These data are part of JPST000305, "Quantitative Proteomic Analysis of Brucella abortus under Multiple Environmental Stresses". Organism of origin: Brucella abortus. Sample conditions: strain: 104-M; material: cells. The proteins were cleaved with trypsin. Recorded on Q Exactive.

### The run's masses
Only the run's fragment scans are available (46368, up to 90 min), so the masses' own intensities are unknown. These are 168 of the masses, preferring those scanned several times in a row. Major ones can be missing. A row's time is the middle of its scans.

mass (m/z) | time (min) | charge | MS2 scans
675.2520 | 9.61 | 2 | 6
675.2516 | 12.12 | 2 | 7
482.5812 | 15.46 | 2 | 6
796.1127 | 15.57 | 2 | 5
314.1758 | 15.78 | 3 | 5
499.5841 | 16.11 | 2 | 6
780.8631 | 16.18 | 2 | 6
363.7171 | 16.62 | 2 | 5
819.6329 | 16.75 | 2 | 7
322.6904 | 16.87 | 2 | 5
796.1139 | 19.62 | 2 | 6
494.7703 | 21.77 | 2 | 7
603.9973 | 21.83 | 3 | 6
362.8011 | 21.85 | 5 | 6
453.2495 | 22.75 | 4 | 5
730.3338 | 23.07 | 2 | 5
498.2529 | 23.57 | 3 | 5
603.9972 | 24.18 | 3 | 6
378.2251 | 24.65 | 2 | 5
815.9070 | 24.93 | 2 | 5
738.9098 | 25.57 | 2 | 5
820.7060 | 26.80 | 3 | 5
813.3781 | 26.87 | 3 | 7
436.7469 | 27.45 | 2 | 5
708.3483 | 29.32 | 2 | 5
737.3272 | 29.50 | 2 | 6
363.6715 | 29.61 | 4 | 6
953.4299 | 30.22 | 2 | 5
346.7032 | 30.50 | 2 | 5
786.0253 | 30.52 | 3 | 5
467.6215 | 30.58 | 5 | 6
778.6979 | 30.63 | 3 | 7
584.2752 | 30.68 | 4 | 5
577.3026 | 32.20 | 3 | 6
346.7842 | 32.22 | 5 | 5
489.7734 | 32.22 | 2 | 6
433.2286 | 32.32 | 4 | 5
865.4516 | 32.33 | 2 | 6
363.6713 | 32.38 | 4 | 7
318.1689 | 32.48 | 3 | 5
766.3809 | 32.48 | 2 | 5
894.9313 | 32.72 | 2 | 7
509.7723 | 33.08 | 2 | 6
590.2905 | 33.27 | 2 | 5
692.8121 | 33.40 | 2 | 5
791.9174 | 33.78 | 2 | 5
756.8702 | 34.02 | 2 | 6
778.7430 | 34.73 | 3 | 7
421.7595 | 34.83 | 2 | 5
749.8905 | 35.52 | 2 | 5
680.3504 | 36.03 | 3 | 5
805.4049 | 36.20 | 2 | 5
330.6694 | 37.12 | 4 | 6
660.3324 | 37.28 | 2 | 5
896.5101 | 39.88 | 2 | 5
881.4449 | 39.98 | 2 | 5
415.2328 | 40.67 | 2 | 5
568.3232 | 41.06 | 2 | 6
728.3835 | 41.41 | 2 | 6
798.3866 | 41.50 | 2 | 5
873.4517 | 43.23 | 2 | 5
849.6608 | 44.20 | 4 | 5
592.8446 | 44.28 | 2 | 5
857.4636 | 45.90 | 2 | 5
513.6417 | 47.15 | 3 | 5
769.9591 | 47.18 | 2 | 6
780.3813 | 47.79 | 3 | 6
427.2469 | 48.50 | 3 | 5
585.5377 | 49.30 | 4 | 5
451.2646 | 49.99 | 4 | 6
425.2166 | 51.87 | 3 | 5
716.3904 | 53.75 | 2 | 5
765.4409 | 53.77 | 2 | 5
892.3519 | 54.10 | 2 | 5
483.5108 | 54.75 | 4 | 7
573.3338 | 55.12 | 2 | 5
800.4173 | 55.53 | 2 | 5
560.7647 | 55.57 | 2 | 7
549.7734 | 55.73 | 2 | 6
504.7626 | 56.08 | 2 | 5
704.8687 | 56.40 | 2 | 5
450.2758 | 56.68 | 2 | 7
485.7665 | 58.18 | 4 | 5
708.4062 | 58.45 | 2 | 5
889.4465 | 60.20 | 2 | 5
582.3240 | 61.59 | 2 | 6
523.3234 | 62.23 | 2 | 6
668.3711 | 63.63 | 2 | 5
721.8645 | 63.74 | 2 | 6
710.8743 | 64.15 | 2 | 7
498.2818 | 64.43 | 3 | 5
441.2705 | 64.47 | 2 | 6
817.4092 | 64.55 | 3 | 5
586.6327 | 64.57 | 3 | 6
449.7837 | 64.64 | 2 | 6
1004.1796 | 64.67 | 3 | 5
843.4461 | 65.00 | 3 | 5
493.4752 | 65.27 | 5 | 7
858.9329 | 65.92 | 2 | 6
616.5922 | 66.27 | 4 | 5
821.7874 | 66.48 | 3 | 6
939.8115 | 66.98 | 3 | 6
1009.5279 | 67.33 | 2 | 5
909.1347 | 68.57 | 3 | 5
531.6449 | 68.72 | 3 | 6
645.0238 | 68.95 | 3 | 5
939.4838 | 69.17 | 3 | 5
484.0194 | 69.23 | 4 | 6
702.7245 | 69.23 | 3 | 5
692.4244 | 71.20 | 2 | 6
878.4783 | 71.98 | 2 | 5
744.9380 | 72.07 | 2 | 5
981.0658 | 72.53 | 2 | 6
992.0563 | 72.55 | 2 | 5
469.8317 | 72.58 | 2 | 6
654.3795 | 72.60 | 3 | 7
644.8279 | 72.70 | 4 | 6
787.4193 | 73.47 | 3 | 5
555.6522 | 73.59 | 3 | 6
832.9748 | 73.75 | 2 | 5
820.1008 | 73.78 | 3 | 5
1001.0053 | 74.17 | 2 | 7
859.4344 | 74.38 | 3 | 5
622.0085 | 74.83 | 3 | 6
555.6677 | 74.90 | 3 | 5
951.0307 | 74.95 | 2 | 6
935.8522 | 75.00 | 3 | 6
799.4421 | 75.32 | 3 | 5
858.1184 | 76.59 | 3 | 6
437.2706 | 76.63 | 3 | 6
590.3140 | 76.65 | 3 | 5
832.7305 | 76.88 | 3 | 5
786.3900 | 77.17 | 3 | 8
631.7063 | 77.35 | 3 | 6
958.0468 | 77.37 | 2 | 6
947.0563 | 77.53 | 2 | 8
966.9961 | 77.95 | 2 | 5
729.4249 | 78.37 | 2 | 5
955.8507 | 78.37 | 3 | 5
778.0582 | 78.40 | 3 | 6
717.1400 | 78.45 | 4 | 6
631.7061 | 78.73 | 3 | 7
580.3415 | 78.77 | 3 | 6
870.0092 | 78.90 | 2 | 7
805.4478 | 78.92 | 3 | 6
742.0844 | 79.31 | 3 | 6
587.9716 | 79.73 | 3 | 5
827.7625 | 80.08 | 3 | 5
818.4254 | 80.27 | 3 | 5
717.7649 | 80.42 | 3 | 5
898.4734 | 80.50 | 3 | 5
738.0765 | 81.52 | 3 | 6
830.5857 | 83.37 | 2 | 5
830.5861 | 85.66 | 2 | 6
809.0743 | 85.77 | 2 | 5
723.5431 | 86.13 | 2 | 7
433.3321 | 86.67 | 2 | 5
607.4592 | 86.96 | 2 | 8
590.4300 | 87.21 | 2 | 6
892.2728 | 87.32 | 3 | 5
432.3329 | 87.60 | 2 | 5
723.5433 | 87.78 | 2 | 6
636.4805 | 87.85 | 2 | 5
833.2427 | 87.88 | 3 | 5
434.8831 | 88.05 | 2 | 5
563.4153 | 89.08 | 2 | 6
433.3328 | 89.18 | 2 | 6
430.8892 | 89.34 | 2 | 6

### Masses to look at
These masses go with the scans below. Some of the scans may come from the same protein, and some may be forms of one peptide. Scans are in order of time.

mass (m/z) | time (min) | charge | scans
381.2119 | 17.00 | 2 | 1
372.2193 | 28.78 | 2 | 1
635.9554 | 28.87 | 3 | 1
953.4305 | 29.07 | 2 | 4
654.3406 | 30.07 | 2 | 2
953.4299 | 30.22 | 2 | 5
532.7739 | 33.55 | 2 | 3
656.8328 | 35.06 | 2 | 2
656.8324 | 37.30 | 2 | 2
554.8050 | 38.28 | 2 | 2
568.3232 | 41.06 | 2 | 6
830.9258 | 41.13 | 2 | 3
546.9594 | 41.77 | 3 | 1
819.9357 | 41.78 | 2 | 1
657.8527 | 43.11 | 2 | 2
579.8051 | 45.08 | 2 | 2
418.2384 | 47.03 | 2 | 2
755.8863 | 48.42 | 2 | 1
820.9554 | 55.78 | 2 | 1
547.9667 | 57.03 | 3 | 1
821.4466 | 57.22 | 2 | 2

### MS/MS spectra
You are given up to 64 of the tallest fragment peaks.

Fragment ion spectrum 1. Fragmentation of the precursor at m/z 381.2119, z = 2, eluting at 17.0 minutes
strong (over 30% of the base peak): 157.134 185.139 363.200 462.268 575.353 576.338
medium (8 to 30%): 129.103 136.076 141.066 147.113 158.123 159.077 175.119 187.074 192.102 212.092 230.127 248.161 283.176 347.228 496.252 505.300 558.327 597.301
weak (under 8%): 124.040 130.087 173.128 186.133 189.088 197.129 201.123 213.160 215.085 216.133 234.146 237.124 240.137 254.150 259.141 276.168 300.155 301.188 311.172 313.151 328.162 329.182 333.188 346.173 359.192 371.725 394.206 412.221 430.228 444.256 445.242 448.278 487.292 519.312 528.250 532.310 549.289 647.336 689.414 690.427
Peptide: GEIVSTR (confidence 0.99)
Fragment annotation: 159.077 -> a2 | 175.119 -> y1 | 187.074 -> b2 | 259.141 -> y2-17 | 276.168 -> y2 | 300.155 -> b3 | 346.173 -> y3-17 | 363.200 -> y3 | 444.256 -> y4-18 | 445.242 -> y4-17 | 462.268 -> y4 | 558.327 -> y5-17 | 575.353 -> y5

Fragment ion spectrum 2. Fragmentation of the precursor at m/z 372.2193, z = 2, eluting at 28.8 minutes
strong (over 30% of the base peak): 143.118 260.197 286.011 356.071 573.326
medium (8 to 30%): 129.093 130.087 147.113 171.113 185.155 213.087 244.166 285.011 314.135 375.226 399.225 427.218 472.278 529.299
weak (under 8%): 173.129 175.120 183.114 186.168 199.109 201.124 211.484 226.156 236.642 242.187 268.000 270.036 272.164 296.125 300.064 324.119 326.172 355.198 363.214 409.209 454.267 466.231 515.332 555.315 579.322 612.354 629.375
Peptide: GITPDIK (confidence 0.99)
Fragment annotation: 130.087 -> y1-17 | 143.118 -> a2 | 147.113 -> y1 | 171.113 -> b2 | 199.109 -> internal TP | 213.087 -> internal PD | 236.642 -> y4^2 | 242.187 -> y2-18 | 244.166 -> a3 | 260.197 -> y2 | 272.164 -> b3 | 296.125 -> internal TPD-18 | 314.135 -> internal TPD | 326.172 -> internal PDI | 363.214 -> precursor-18^2 | 375.226 -> y3 | 427.218 -> internal ITPD | 454.267 -> y4-18 | 466.231 -> b5-18 | 472.278 -> y4 | 555.315 -> y5-18 | 573.326 -> y5

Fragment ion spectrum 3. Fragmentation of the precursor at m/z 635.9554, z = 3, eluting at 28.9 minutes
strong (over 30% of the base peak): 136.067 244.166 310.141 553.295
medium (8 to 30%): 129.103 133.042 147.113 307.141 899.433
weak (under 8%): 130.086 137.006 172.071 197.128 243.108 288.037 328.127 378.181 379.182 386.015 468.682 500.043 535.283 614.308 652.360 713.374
Peptide: GNAEDASGSGSSAYVPPDPK (confidence 0.90)
Fragment annotation: 129.103 -> y1-18 | 130.086 -> y1-17 | 147.113 -> y1 | 172.071 -> b2 | 197.128 -> internal VP | 243.108 -> b3 | 244.166 -> y2 | 310.141 -> internal PPD | 535.283 -> y5-18 | 553.295 -> y5 | 652.360 -> y6

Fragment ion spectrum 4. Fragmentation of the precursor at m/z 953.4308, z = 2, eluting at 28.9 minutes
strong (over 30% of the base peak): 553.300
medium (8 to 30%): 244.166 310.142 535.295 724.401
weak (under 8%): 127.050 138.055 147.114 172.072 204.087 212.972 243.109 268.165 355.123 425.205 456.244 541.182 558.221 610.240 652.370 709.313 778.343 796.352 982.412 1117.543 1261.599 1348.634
Same neutral mass as scan 3, in a different charge state and at about the same time. Shared peaks include that scan's b2, b3, y1, y2, y5 and y6.
Peptide: GNAEDASGSGSSAYVPPDPK (confidence 0.99)
Fragment annotation: 147.114 -> y1 | 172.072 -> b2 | 243.109 -> b3 | 244.166 -> y2 | 310.142 -> internal PPD | 355.123 -> b4-17 | 456.244 -> y4 | 535.295 -> y5-18 | 541.182 -> b6-17 | 553.300 -> y5 | 558.221 -> b6 | 652.370 -> y6 | 1117.543 -> y11 | 1261.599 -> y13 | 1348.634 -> y14

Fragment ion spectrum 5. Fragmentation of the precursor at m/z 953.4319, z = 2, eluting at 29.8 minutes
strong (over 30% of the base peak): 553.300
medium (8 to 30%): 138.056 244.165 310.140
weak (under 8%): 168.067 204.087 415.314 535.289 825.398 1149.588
Peptide: GNAEDASGSGSSAYVPPDPK (confidence 0.60)
Fragment annotation: 244.165 -> y2 | 310.140 -> internal PPD | 535.289 -> y5-18 | 553.300 -> y5

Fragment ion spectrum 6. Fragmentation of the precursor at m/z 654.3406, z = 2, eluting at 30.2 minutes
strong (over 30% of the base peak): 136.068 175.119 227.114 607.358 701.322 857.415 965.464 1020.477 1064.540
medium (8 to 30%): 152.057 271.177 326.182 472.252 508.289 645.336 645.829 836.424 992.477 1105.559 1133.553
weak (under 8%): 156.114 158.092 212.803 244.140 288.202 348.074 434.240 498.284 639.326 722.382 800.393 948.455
Peptide: SRVENDVGYLR (confidence 0.99)
Fragment annotation: 158.092 -> y1-17 | 175.119 -> y1 | 227.114 -> b2-17 | 244.140 -> b2 | 271.177 -> y2-17 | 288.202 -> y2 | 326.182 -> b3-17 | 434.240 -> y3-17 | 472.252 -> b4 | 508.289 -> y4 | 607.358 -> y5 | 645.336 -> precursor-18^2 | 645.829 -> precursor-17^2 | 701.322 -> b6 | 722.382 -> y6 | 800.393 -> b7 | 836.424 -> y7 | 857.415 -> b8 | 948.455 -> y8-17 | 965.464 -> y8 | 992.477 -> a9 | 1020.477 -> b9 | 1064.540 -> y9 | 1105.559 -> a10 | 1133.553 -> b10

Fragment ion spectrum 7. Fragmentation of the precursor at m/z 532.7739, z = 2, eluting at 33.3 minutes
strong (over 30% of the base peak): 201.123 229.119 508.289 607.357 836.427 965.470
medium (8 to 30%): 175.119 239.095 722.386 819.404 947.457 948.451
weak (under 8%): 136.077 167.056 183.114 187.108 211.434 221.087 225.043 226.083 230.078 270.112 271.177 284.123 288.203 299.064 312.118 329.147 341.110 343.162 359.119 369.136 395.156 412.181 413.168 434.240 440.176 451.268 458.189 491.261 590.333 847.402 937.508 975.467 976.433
Relative to scan 6, this peptide measures about 243.13 Da lighter. Shared peaks include that scan's y1, y2, y4, y5, y6, y7 and y8. Shifted by that mass: that scan's b4 to 229.119 (b2 here), b6 to 458.189 (b4 here).
Peptide: VENDVGYLR (confidence 0.99)
Fragment annotation: 136.077 -> imm. Y | 175.119 -> y1 | 201.123 -> a2 | 229.119 -> b2 | 230.078 -> internal ND | 271.177 -> y2-17 | 288.203 -> y2 | 329.147 -> internal NDV | 341.110 -> internal END-18 | 343.162 -> b3 | 359.119 -> internal END | 434.240 -> y3-17 | 440.176 -> b4-18 | 451.268 -> y3 | 458.189 -> b4 | 491.261 -> y4-17 | 508.289 -> y4 | 590.333 -> y5-17 | 607.357 -> y5 | 722.386 -> y6 | 819.404 -> y7-17 | 836.427 -> y7 | 947.457 -> y8-18 | 948.451 -> y8-17 | 965.470 -> y8

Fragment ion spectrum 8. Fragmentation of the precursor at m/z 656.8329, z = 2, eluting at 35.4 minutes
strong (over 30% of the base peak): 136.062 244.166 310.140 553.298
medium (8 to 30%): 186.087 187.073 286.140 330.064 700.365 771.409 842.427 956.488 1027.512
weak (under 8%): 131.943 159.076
Peptide: GEVANAAFPPDPK (confidence 0.99)
Fragment annotation: 159.076 -> a2 | 186.087 -> internal AN | 187.073 -> b2 | 244.166 -> y2 | 286.140 -> b3 | 310.140 -> internal PPD | 553.298 -> y5 | 700.365 -> y6 | 771.409 -> y7 | 842.427 -> y8 | 956.488 -> y9 | 1027.512 -> y10

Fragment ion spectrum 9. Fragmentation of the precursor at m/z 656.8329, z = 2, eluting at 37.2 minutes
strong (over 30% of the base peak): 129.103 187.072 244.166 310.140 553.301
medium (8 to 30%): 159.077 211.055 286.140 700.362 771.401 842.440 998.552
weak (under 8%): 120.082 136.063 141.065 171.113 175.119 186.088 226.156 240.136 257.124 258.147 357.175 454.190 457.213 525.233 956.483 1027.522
The same precursor as scan 8, but 2 min later. Recurring here: scan 8's b3, y2, y5, y6, y7, y8, y9 and y10.
Peptide: GEVANAAFPPDPK (confidence 0.99)
Fragment annotation: 120.082 -> imm. F | 129.103 -> y1-18 | 159.077 -> a2 | 171.113 -> internal VA | 186.088 -> internal AN | 187.072 -> b2 | 226.156 -> y2-18 | 244.166 -> y2 | 257.124 -> internal ANA | 258.147 -> a3 | 286.140 -> b3 | 310.140 -> internal PPD | 357.175 -> b4 | 454.190 -> b5-17 | 525.233 -> b6-17 | 553.301 -> y5 | 700.362 -> y6 | 771.401 -> y7 | 842.440 -> y8 | 956.483 -> y9 | 1027.522 -> y10

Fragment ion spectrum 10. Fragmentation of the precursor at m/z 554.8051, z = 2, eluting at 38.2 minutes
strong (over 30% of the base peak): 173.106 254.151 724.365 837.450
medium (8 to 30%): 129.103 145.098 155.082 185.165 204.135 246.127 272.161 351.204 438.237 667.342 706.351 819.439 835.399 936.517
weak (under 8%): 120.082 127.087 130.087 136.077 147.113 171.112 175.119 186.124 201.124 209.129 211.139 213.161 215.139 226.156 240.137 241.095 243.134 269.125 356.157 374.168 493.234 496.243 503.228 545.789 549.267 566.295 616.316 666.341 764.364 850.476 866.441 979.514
Peptide: ATVLGTQSFGK (confidence 0.99)
Fragment annotation: 120.082 -> imm. F | 129.103 -> y1-18 | 130.087 -> y1-17 | 145.098 -> a2 | 147.113 -> y1 | 155.082 -> b2-18 | 171.112 -> internal LG | 185.165 -> internal VL-28 | 186.124 -> y2-18 | 201.124 -> internal TV | 204.135 -> y2 | 213.161 -> internal VL | 254.151 -> b3-18 | 272.161 -> b3 | 351.204 -> y3 | 374.168 -> internal GTQS | 438.237 -> y4 | 549.267 -> y5-17 | 566.295 -> y5 | 667.342 -> y6 | 706.351 -> y7-18 | 724.365 -> y7 | 819.439 -> y8-18 | 837.450 -> y8 | 936.517 -> y9

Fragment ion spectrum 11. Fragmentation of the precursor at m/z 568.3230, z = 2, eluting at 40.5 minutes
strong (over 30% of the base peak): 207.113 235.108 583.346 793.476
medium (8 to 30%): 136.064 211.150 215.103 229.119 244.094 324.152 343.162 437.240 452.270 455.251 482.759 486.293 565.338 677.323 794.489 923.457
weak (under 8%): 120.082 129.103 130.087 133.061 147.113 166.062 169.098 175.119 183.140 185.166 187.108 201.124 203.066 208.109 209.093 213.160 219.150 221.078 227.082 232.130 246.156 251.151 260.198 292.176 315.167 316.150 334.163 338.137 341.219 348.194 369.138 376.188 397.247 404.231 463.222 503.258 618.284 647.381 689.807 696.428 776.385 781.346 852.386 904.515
Peptide: VDQPLPPELK (confidence 0.99)
Fragment annotation: 129.103 -> y1-18 | 130.087 -> y1-17 | 147.113 -> y1 | 187.108 -> a2 | 215.103 -> b2 | 244.094 -> internal DQ | 260.198 -> y2 | 292.176 -> y5^2 | 315.167 -> a3 | 343.162 -> b3 | 397.247 -> y7^2 | 437.240 -> internal LPPE | 452.270 -> y8-18^2 | 486.293 -> y4 | 565.338 -> y5-18 | 583.346 -> y5 | 647.381 -> internal PLPPEL | 696.428 -> y6 | 793.476 -> y7 | 904.515 -> y8-17

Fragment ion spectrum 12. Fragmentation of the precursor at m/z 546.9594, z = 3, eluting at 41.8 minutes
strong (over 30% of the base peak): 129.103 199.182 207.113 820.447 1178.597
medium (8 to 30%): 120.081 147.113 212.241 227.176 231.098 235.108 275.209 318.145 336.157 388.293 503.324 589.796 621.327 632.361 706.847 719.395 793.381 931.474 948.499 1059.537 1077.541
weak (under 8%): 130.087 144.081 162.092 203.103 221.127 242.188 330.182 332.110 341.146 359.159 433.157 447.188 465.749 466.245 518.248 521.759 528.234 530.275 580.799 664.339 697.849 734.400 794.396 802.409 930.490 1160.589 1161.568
Peptide: IISFTEQTSEDLKK (confidence 0.99)
Fragment annotation: 120.081 -> imm. F | 129.103 -> y1-18 | 130.087 -> y1-17 | 147.113 -> y1 | 199.182 -> a2 | 203.103 -> internal TE-28 | 207.113 -> internal SF-28 | 227.176 -> b2 | 231.098 -> internal TE | 235.108 -> internal SF | 242.188 -> internal LK | 275.209 -> y2 | 318.145 -> internal SFT-18 | 332.110 -> internal SED | 336.157 -> internal SFT | 341.146 -> internal TEQ-18 | 359.159 -> internal TEQ | 388.293 -> y3 | 433.157 -> internal TSED | 465.749 -> y8-18^2 | 466.245 -> y8-17^2 | 503.324 -> y4 | 530.275 -> y9-18^2 | 580.799 -> y10-18^2 | 589.796 -> y10^2 | 632.361 -> y5 | 697.849 -> y12-18^2 | 706.847 -> y12^2 | 719.395 -> y6 | 802.409 -> b7-17 | 820.447 -> y7 | 930.490 -> y8-18 | 931.474 -> y8-17 | 948.499 -> y8 | 1059.537 -> y9-18 | 1077.541 -> y9 | 1160.589 -> y10-18 | 1161.568 -> y10-17 | 1178.597 -> y10

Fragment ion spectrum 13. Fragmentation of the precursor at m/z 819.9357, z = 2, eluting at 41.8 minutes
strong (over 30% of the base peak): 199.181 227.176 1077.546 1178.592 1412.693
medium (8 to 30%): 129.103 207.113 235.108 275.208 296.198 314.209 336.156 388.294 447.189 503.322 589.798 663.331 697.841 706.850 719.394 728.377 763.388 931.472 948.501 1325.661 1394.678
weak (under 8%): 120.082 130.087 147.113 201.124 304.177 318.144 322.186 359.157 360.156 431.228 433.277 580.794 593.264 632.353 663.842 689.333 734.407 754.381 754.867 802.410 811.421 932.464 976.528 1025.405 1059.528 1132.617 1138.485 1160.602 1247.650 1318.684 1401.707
Same neutral mass as scan 12, in a different charge state and at about the same time. Shared peaks include scan 12's y3, y4, y6, y8, y9, y10, y10^2 and y12^2.
Peptide: IISFTEQTSEDLKK (confidence 0.99)
Fragment annotation: 120.082 -> imm. F | 129.103 -> y1-18 | 130.087 -> y1-17 | 147.113 -> y1 | 199.181 -> a2 | 201.124 -> internal IS | 207.113 -> internal SF-28 | 227.176 -> b2 | 235.108 -> internal SF | 275.208 -> y2 | 296.198 -> b3-18 | 314.209 -> b3 | 318.144 -> internal SFT-18 | 336.156 -> internal SFT | 359.157 -> internal TEQ | 388.294 -> y3 | 503.322 -> y4 | 580.794 -> y10-18^2 | 589.798 -> y10^2 | 663.331 -> y11^2 | 697.841 -> y12-18^2 | 706.850 -> y12^2 | 719.394 -> y6 | 754.381 -> y13-18^2 | 763.388 -> y13^2 | 811.421 -> precursor-17^2 | 931.472 -> y8-17 | 948.501 -> y8 | 1059.528 -> y9-18 | 1077.546 -> y9 | 1178.592 -> y10 | 1325.661 -> y11 | 1394.678 -> y12-18 | 1412.693 -> y12

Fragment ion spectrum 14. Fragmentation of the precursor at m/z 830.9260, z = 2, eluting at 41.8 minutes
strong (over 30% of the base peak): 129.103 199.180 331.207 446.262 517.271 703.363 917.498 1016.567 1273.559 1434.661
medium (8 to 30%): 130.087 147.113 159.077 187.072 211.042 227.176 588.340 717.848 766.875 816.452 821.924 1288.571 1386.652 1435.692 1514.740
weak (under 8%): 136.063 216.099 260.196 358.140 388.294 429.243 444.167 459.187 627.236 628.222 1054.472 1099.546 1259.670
Peptide: IISFTEQTSEDLKK, carrying a sodium ion in place of a proton (+21.982 Da) at an undetermined site (confidence 0.40)
Fragment annotation: 129.103 -> y1-18 | 130.087 -> y1-17 | 147.113 -> y1 | 199.180 -> a2 | 227.176 -> b2 | 388.294 -> y3 | 717.848 -> y12^2 | 821.924 -> precursor-18^2 | 1273.559 -> b11 | 1386.652 -> b12 | 1434.661 -> y12 | 1514.740 -> b13

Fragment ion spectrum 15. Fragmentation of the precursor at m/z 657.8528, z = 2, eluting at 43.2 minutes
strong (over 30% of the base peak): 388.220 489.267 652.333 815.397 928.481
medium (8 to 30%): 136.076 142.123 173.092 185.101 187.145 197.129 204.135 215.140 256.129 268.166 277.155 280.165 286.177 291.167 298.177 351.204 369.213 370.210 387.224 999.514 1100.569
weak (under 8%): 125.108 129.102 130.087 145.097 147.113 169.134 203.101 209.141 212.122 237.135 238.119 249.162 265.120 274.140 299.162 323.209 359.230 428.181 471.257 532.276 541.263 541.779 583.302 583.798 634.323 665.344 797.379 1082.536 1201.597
Peptide: LTTALYYTPSGK (confidence 0.99)
Fragment annotation: 129.102 -> y1-18 | 130.087 -> y1-17 | 136.076 -> imm. Y | 145.097 -> internal TA-28 | 147.113 -> y1 | 173.092 -> internal TA | 187.145 -> a2 | 197.129 -> b2-18 | 204.135 -> y2 | 215.140 -> b2 | 249.162 -> internal LY-28 | 265.120 -> internal YT | 268.166 -> internal TAL-18 | 274.140 -> y3-17 | 277.155 -> internal LY | 286.177 -> internal TAL | 291.167 -> y3 | 298.177 -> b3-18 | 359.230 -> a4 | 369.213 -> b4-18 | 370.210 -> y4-18 | 387.224 -> b4 | 388.220 -> y4 | 428.181 -> internal YYT | 471.257 -> y5-18 | 489.267 -> y5 | 541.263 -> internal LYYT | 541.779 -> y10-18^2 | 634.323 -> y6-18 | 652.333 -> y6 | 797.379 -> y7-18 | 815.397 -> y7 | 928.481 -> y8 | 999.514 -> y9 | 1100.569 -> y10

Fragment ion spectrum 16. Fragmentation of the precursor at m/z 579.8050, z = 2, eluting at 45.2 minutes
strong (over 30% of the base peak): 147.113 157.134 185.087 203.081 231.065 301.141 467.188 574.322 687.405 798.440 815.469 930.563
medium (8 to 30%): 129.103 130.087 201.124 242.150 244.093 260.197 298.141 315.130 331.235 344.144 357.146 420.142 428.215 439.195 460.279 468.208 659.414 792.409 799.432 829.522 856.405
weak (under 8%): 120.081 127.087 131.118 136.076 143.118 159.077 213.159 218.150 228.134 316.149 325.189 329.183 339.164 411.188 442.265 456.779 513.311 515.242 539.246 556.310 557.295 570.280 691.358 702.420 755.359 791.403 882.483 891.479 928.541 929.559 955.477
Peptide: DDLQLNEALK (confidence 0.99)
Fragment annotation: 129.103 -> y1-18 | 130.087 -> y1-17 | 147.113 -> y1 | 231.065 -> b2 | 260.197 -> y2 | 315.130 -> internal NEA | 316.149 -> a3 | 331.235 -> y3 | 344.144 -> b3 | 428.215 -> internal LNEA | 442.265 -> y4-18 | 460.279 -> y4 | 556.310 -> y5-18 | 557.295 -> y5-17 | 574.322 -> y5 | 687.405 -> y6 | 798.440 -> y7-17 | 815.469 -> y7 | 928.541 -> y8

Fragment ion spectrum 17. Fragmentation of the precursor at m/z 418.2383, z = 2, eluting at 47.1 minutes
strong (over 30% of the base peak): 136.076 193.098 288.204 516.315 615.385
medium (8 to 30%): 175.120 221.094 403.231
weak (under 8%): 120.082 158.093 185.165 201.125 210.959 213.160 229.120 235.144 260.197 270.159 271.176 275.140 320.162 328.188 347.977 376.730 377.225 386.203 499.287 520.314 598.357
Peptide: GYVLDLR (confidence 0.99)
Fragment annotation: 136.076 -> imm. Y | 158.093 -> y1-17 | 175.120 -> y1 | 185.165 -> internal VL-28 | 193.098 -> a2 | 201.125 -> internal LD-28 | 213.160 -> internal VL | 221.094 -> b2 | 229.120 -> internal LD | 271.176 -> y2-17 | 288.204 -> y2 | 320.162 -> b3 | 328.188 -> internal VLD | 386.203 -> y3-17 | 403.231 -> y3 | 499.287 -> y4-17 | 516.315 -> y4 | 598.357 -> y5-17 | 615.385 -> y5

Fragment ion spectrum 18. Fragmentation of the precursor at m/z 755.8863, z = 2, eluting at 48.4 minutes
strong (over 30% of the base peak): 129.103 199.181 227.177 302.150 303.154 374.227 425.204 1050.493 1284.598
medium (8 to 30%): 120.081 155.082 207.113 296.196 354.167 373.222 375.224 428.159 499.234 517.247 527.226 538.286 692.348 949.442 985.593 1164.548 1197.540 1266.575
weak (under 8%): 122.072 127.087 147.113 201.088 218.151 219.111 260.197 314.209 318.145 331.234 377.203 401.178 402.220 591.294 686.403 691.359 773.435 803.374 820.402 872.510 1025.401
Relative to scan 12, this peptide measures about 128.10 Da lighter. Shared peaks include scan 12's b2 and y1. Moved by the same mass: that scan's y3 to 260.197 (y2 here), y4 to 375.224 (y3 here), y6 to 591.294 (y5 here), y7 to 692.348 (y6 here), y8 to 820.402 (y7 here).
Peptide: IISFTEQTSEDLK (confidence 0.99)
Fragment annotation: 120.081 -> imm. F | 129.103 -> y1-18 | 147.113 -> y1 | 199.181 -> a2 | 227.177 -> b2 | 260.197 -> y2 | 296.196 -> b3-18 | 314.209 -> b3 | 375.224 -> y3 | 517.247 -> y9-17^2 | 591.294 -> y5 | 691.359 -> b6 | 692.348 -> y6 | 803.374 -> y7-17 | 820.402 -> y7 | 949.442 -> y8 | 1050.493 -> y9 | 1197.540 -> y10 | 1266.575 -> y11-18 | 1284.598 -> y11

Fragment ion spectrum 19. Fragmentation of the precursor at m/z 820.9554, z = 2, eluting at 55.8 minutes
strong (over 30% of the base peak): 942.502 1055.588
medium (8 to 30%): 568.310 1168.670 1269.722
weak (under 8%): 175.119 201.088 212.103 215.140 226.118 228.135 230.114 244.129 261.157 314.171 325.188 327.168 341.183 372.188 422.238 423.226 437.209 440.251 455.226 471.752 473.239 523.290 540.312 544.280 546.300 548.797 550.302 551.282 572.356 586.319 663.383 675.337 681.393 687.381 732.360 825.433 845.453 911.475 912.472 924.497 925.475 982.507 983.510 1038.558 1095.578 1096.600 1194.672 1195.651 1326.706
Peptide: GSVQTIIPLGENGSLR (confidence 0.99)
Fragment annotation: 175.119 -> y1 | 212.103 -> internal QT-18 | 215.140 -> internal TI | 226.118 -> b3-18 | 228.135 -> internal VQ | 230.114 -> internal QT | 244.129 -> b3 | 372.188 -> b4 | 423.226 -> y8^2 | 455.226 -> b5-18 | 471.752 -> y9^2 | 473.239 -> b5 | 546.300 -> y5 | 568.310 -> b6-18 | 586.319 -> b6 | 675.337 -> y6 | 681.393 -> b7-18 | 732.360 -> y7 | 845.453 -> y8 | 924.497 -> y9-18 | 925.475 -> y9-17 | 942.502 -> y9 | 1038.558 -> y10-17 | 1055.588 -> y10 | 1168.670 -> y11 | 1269.722 -> y12
Probably co-isolated: AEIMVLASHDLANVR [z=2] - 201.088 -> b2 | 314.171 -> b3 | 544.280 -> b5 | 572.356 -> y5 | 687.381 -> y6 | 911.475 -> y8 | 982.507 -> y9

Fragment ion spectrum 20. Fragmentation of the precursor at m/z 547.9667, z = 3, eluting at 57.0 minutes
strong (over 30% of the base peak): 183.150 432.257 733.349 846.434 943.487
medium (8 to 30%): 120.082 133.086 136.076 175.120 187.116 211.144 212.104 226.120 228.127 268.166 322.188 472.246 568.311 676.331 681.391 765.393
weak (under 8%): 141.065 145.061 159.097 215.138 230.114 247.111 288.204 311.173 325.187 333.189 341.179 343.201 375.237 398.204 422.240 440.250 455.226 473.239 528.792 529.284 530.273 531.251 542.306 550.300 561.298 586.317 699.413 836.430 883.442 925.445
Compared with scan 19, the neutral mass is about 0.98 Da heavier. Recurring here: that scan's b5, b6 and y1. Moved by the same mass, divided by the ion's charge: that scan's y6 to 676.331, y7 to 733.349, y8 to 846.434, y9 to 943.487, y9^2 to 472.246.
Peptide: GSVQTIIPLGEN(deam)GSLR (confidence 0.98)
Fragment annotation: 145.061 -> b2 | 175.120 -> y1 | 183.150 -> internal IP-28 | 211.144 -> internal IP | 212.104 -> internal QT-18 | 215.138 -> internal TI | 226.120 -> b3-18 | 230.114 -> internal QT | 268.166 -> internal PLG | 288.204 -> y2 | 325.187 -> internal QTI-18 | 343.201 -> internal QTI | 375.237 -> y3 | 432.257 -> y4 | 455.226 -> b5-18 | 472.246 -> y9^2 | 473.239 -> b5 | 528.792 -> y10^2 | 568.311 -> b6-18 | 586.317 -> b6 | 676.331 -> y6 | 681.391 -> b7-18 | 699.413 -> b7 | 733.349 -> y7 | 846.434 -> y8 | 943.487 -> y9

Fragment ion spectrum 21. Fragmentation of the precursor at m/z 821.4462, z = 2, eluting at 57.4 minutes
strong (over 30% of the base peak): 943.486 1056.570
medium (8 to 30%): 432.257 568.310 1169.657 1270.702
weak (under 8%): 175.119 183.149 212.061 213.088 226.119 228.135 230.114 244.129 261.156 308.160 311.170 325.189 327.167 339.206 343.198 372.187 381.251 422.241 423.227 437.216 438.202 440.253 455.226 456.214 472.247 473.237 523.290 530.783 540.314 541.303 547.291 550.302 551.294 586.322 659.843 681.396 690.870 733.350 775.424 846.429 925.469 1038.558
Same neutral mass as scan 20, at another charge and at about the same time. Recurring here: scan 20's b5, b6, y1, y4, y7, y8, y9 and y9^2.
Peptide: GSVQTIIPLGEN(deam)GSLR (confidence 0.99)
Fragment annotation: 175.119 -> y1 | 226.119 -> b3-18 | 228.135 -> internal VQ | 230.114 -> internal QT | 244.129 -> b3 | 325.189 -> internal QTI-18 | 343.198 -> internal QTI | 372.187 -> b4 | 381.251 -> internal IPLG | 432.257 -> y4 | 455.226 -> b5-18 | 456.214 -> b5-17 | 472.247 -> y9^2 | 473.237 -> b5 | 568.310 -> b6-18 | 586.322 -> b6 | 681.396 -> b7-18 | 733.350 -> y7 | 846.429 -> y8 | 925.469 -> y9-18 | 943.486 -> y9 | 1038.558 -> y10-18 | 1056.570 -> y10 | 1169.657 -> y11 | 1270.702 -> y12

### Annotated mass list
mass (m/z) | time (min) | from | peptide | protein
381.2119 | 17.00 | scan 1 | GEIVSTR | Carboxyl-terminal protease (Q57B53)
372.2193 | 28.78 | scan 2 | GITPDIK | Carboxyl-terminal protease (Q57B53)
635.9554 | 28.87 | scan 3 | GNAEDASGSGSSAYVPPDPK | Carboxyl-terminal protease (Q57B53)
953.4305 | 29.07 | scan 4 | GNAEDASGSGSSAYVPPDPK | Carboxyl-terminal protease (Q57B53)
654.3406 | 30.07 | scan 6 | SRVENDVGYLR | Carboxyl-terminal protease (Q57B53)
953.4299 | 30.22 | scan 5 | GNAEDASGSGSSAYVPPDPK (uncertain) | Carboxyl-terminal protease (Q57B53), if the peptide is right
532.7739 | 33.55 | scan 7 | VENDVGYLR | Carboxyl-terminal protease (Q57B53)
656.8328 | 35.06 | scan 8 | GEVANAAFPPDPK | Carboxyl-terminal protease (Q57B53)
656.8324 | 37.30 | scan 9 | GEVANAAFPPDPK | Carboxyl-terminal protease (Q57B53)
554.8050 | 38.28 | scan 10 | ATVLGTQSFGK | Carboxyl-terminal protease (Q57B53)
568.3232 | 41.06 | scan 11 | VDQPLPPELK | Carboxyl-terminal protease (Q57B53)
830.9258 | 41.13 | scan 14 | IISFTEQTSEDLKK, carrying a sodium ion in place of a proton (+21.982 Da) at an undetermined site (only a guess) | Carboxyl-terminal protease (Q57B53), if the peptide is right
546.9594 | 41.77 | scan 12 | IISFTEQTSEDLKK | Carboxyl-terminal protease (Q57B53)
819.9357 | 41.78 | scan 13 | IISFTEQTSEDLKK | Carboxyl-terminal protease (Q57B53)
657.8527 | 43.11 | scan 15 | LTTALYYTPSGK | Carboxyl-terminal protease (Q57B53)
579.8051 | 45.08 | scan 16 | DDLQLNEALK | Carboxyl-terminal protease (Q57B53)
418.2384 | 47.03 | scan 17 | GYVLDLR | Carboxyl-terminal protease (Q57B53)
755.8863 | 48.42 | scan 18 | IISFTEQTSEDLK | Carboxyl-terminal protease (Q57B53)
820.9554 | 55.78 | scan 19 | GSVQTIIPLGENGSLR | Carboxyl-terminal protease (Q57B53)
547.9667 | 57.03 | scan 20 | GSVQTIIPLGEN(deam)GSLR | Carboxyl-terminal protease (Q57B53)
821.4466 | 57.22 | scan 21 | GSVQTIIPLGEN(deam)GSLR | Carboxyl-terminal protease (Q57B53)

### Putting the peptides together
- Scans 1, 2, 3, 4, 6, 7, 8, 9, 10, 11, 12, 13, 15, 16, 17, 18, 19, 20 and 21: 14 peptides of Carboxyl-terminal protease (BruAb1_1816, Q57B53). These scans cover residues 194-218, 234-240, 261-267, 315-353, 359-375, 392-421 and 425-437 of its 442 residues. Scans 5 and 14 may belong here too.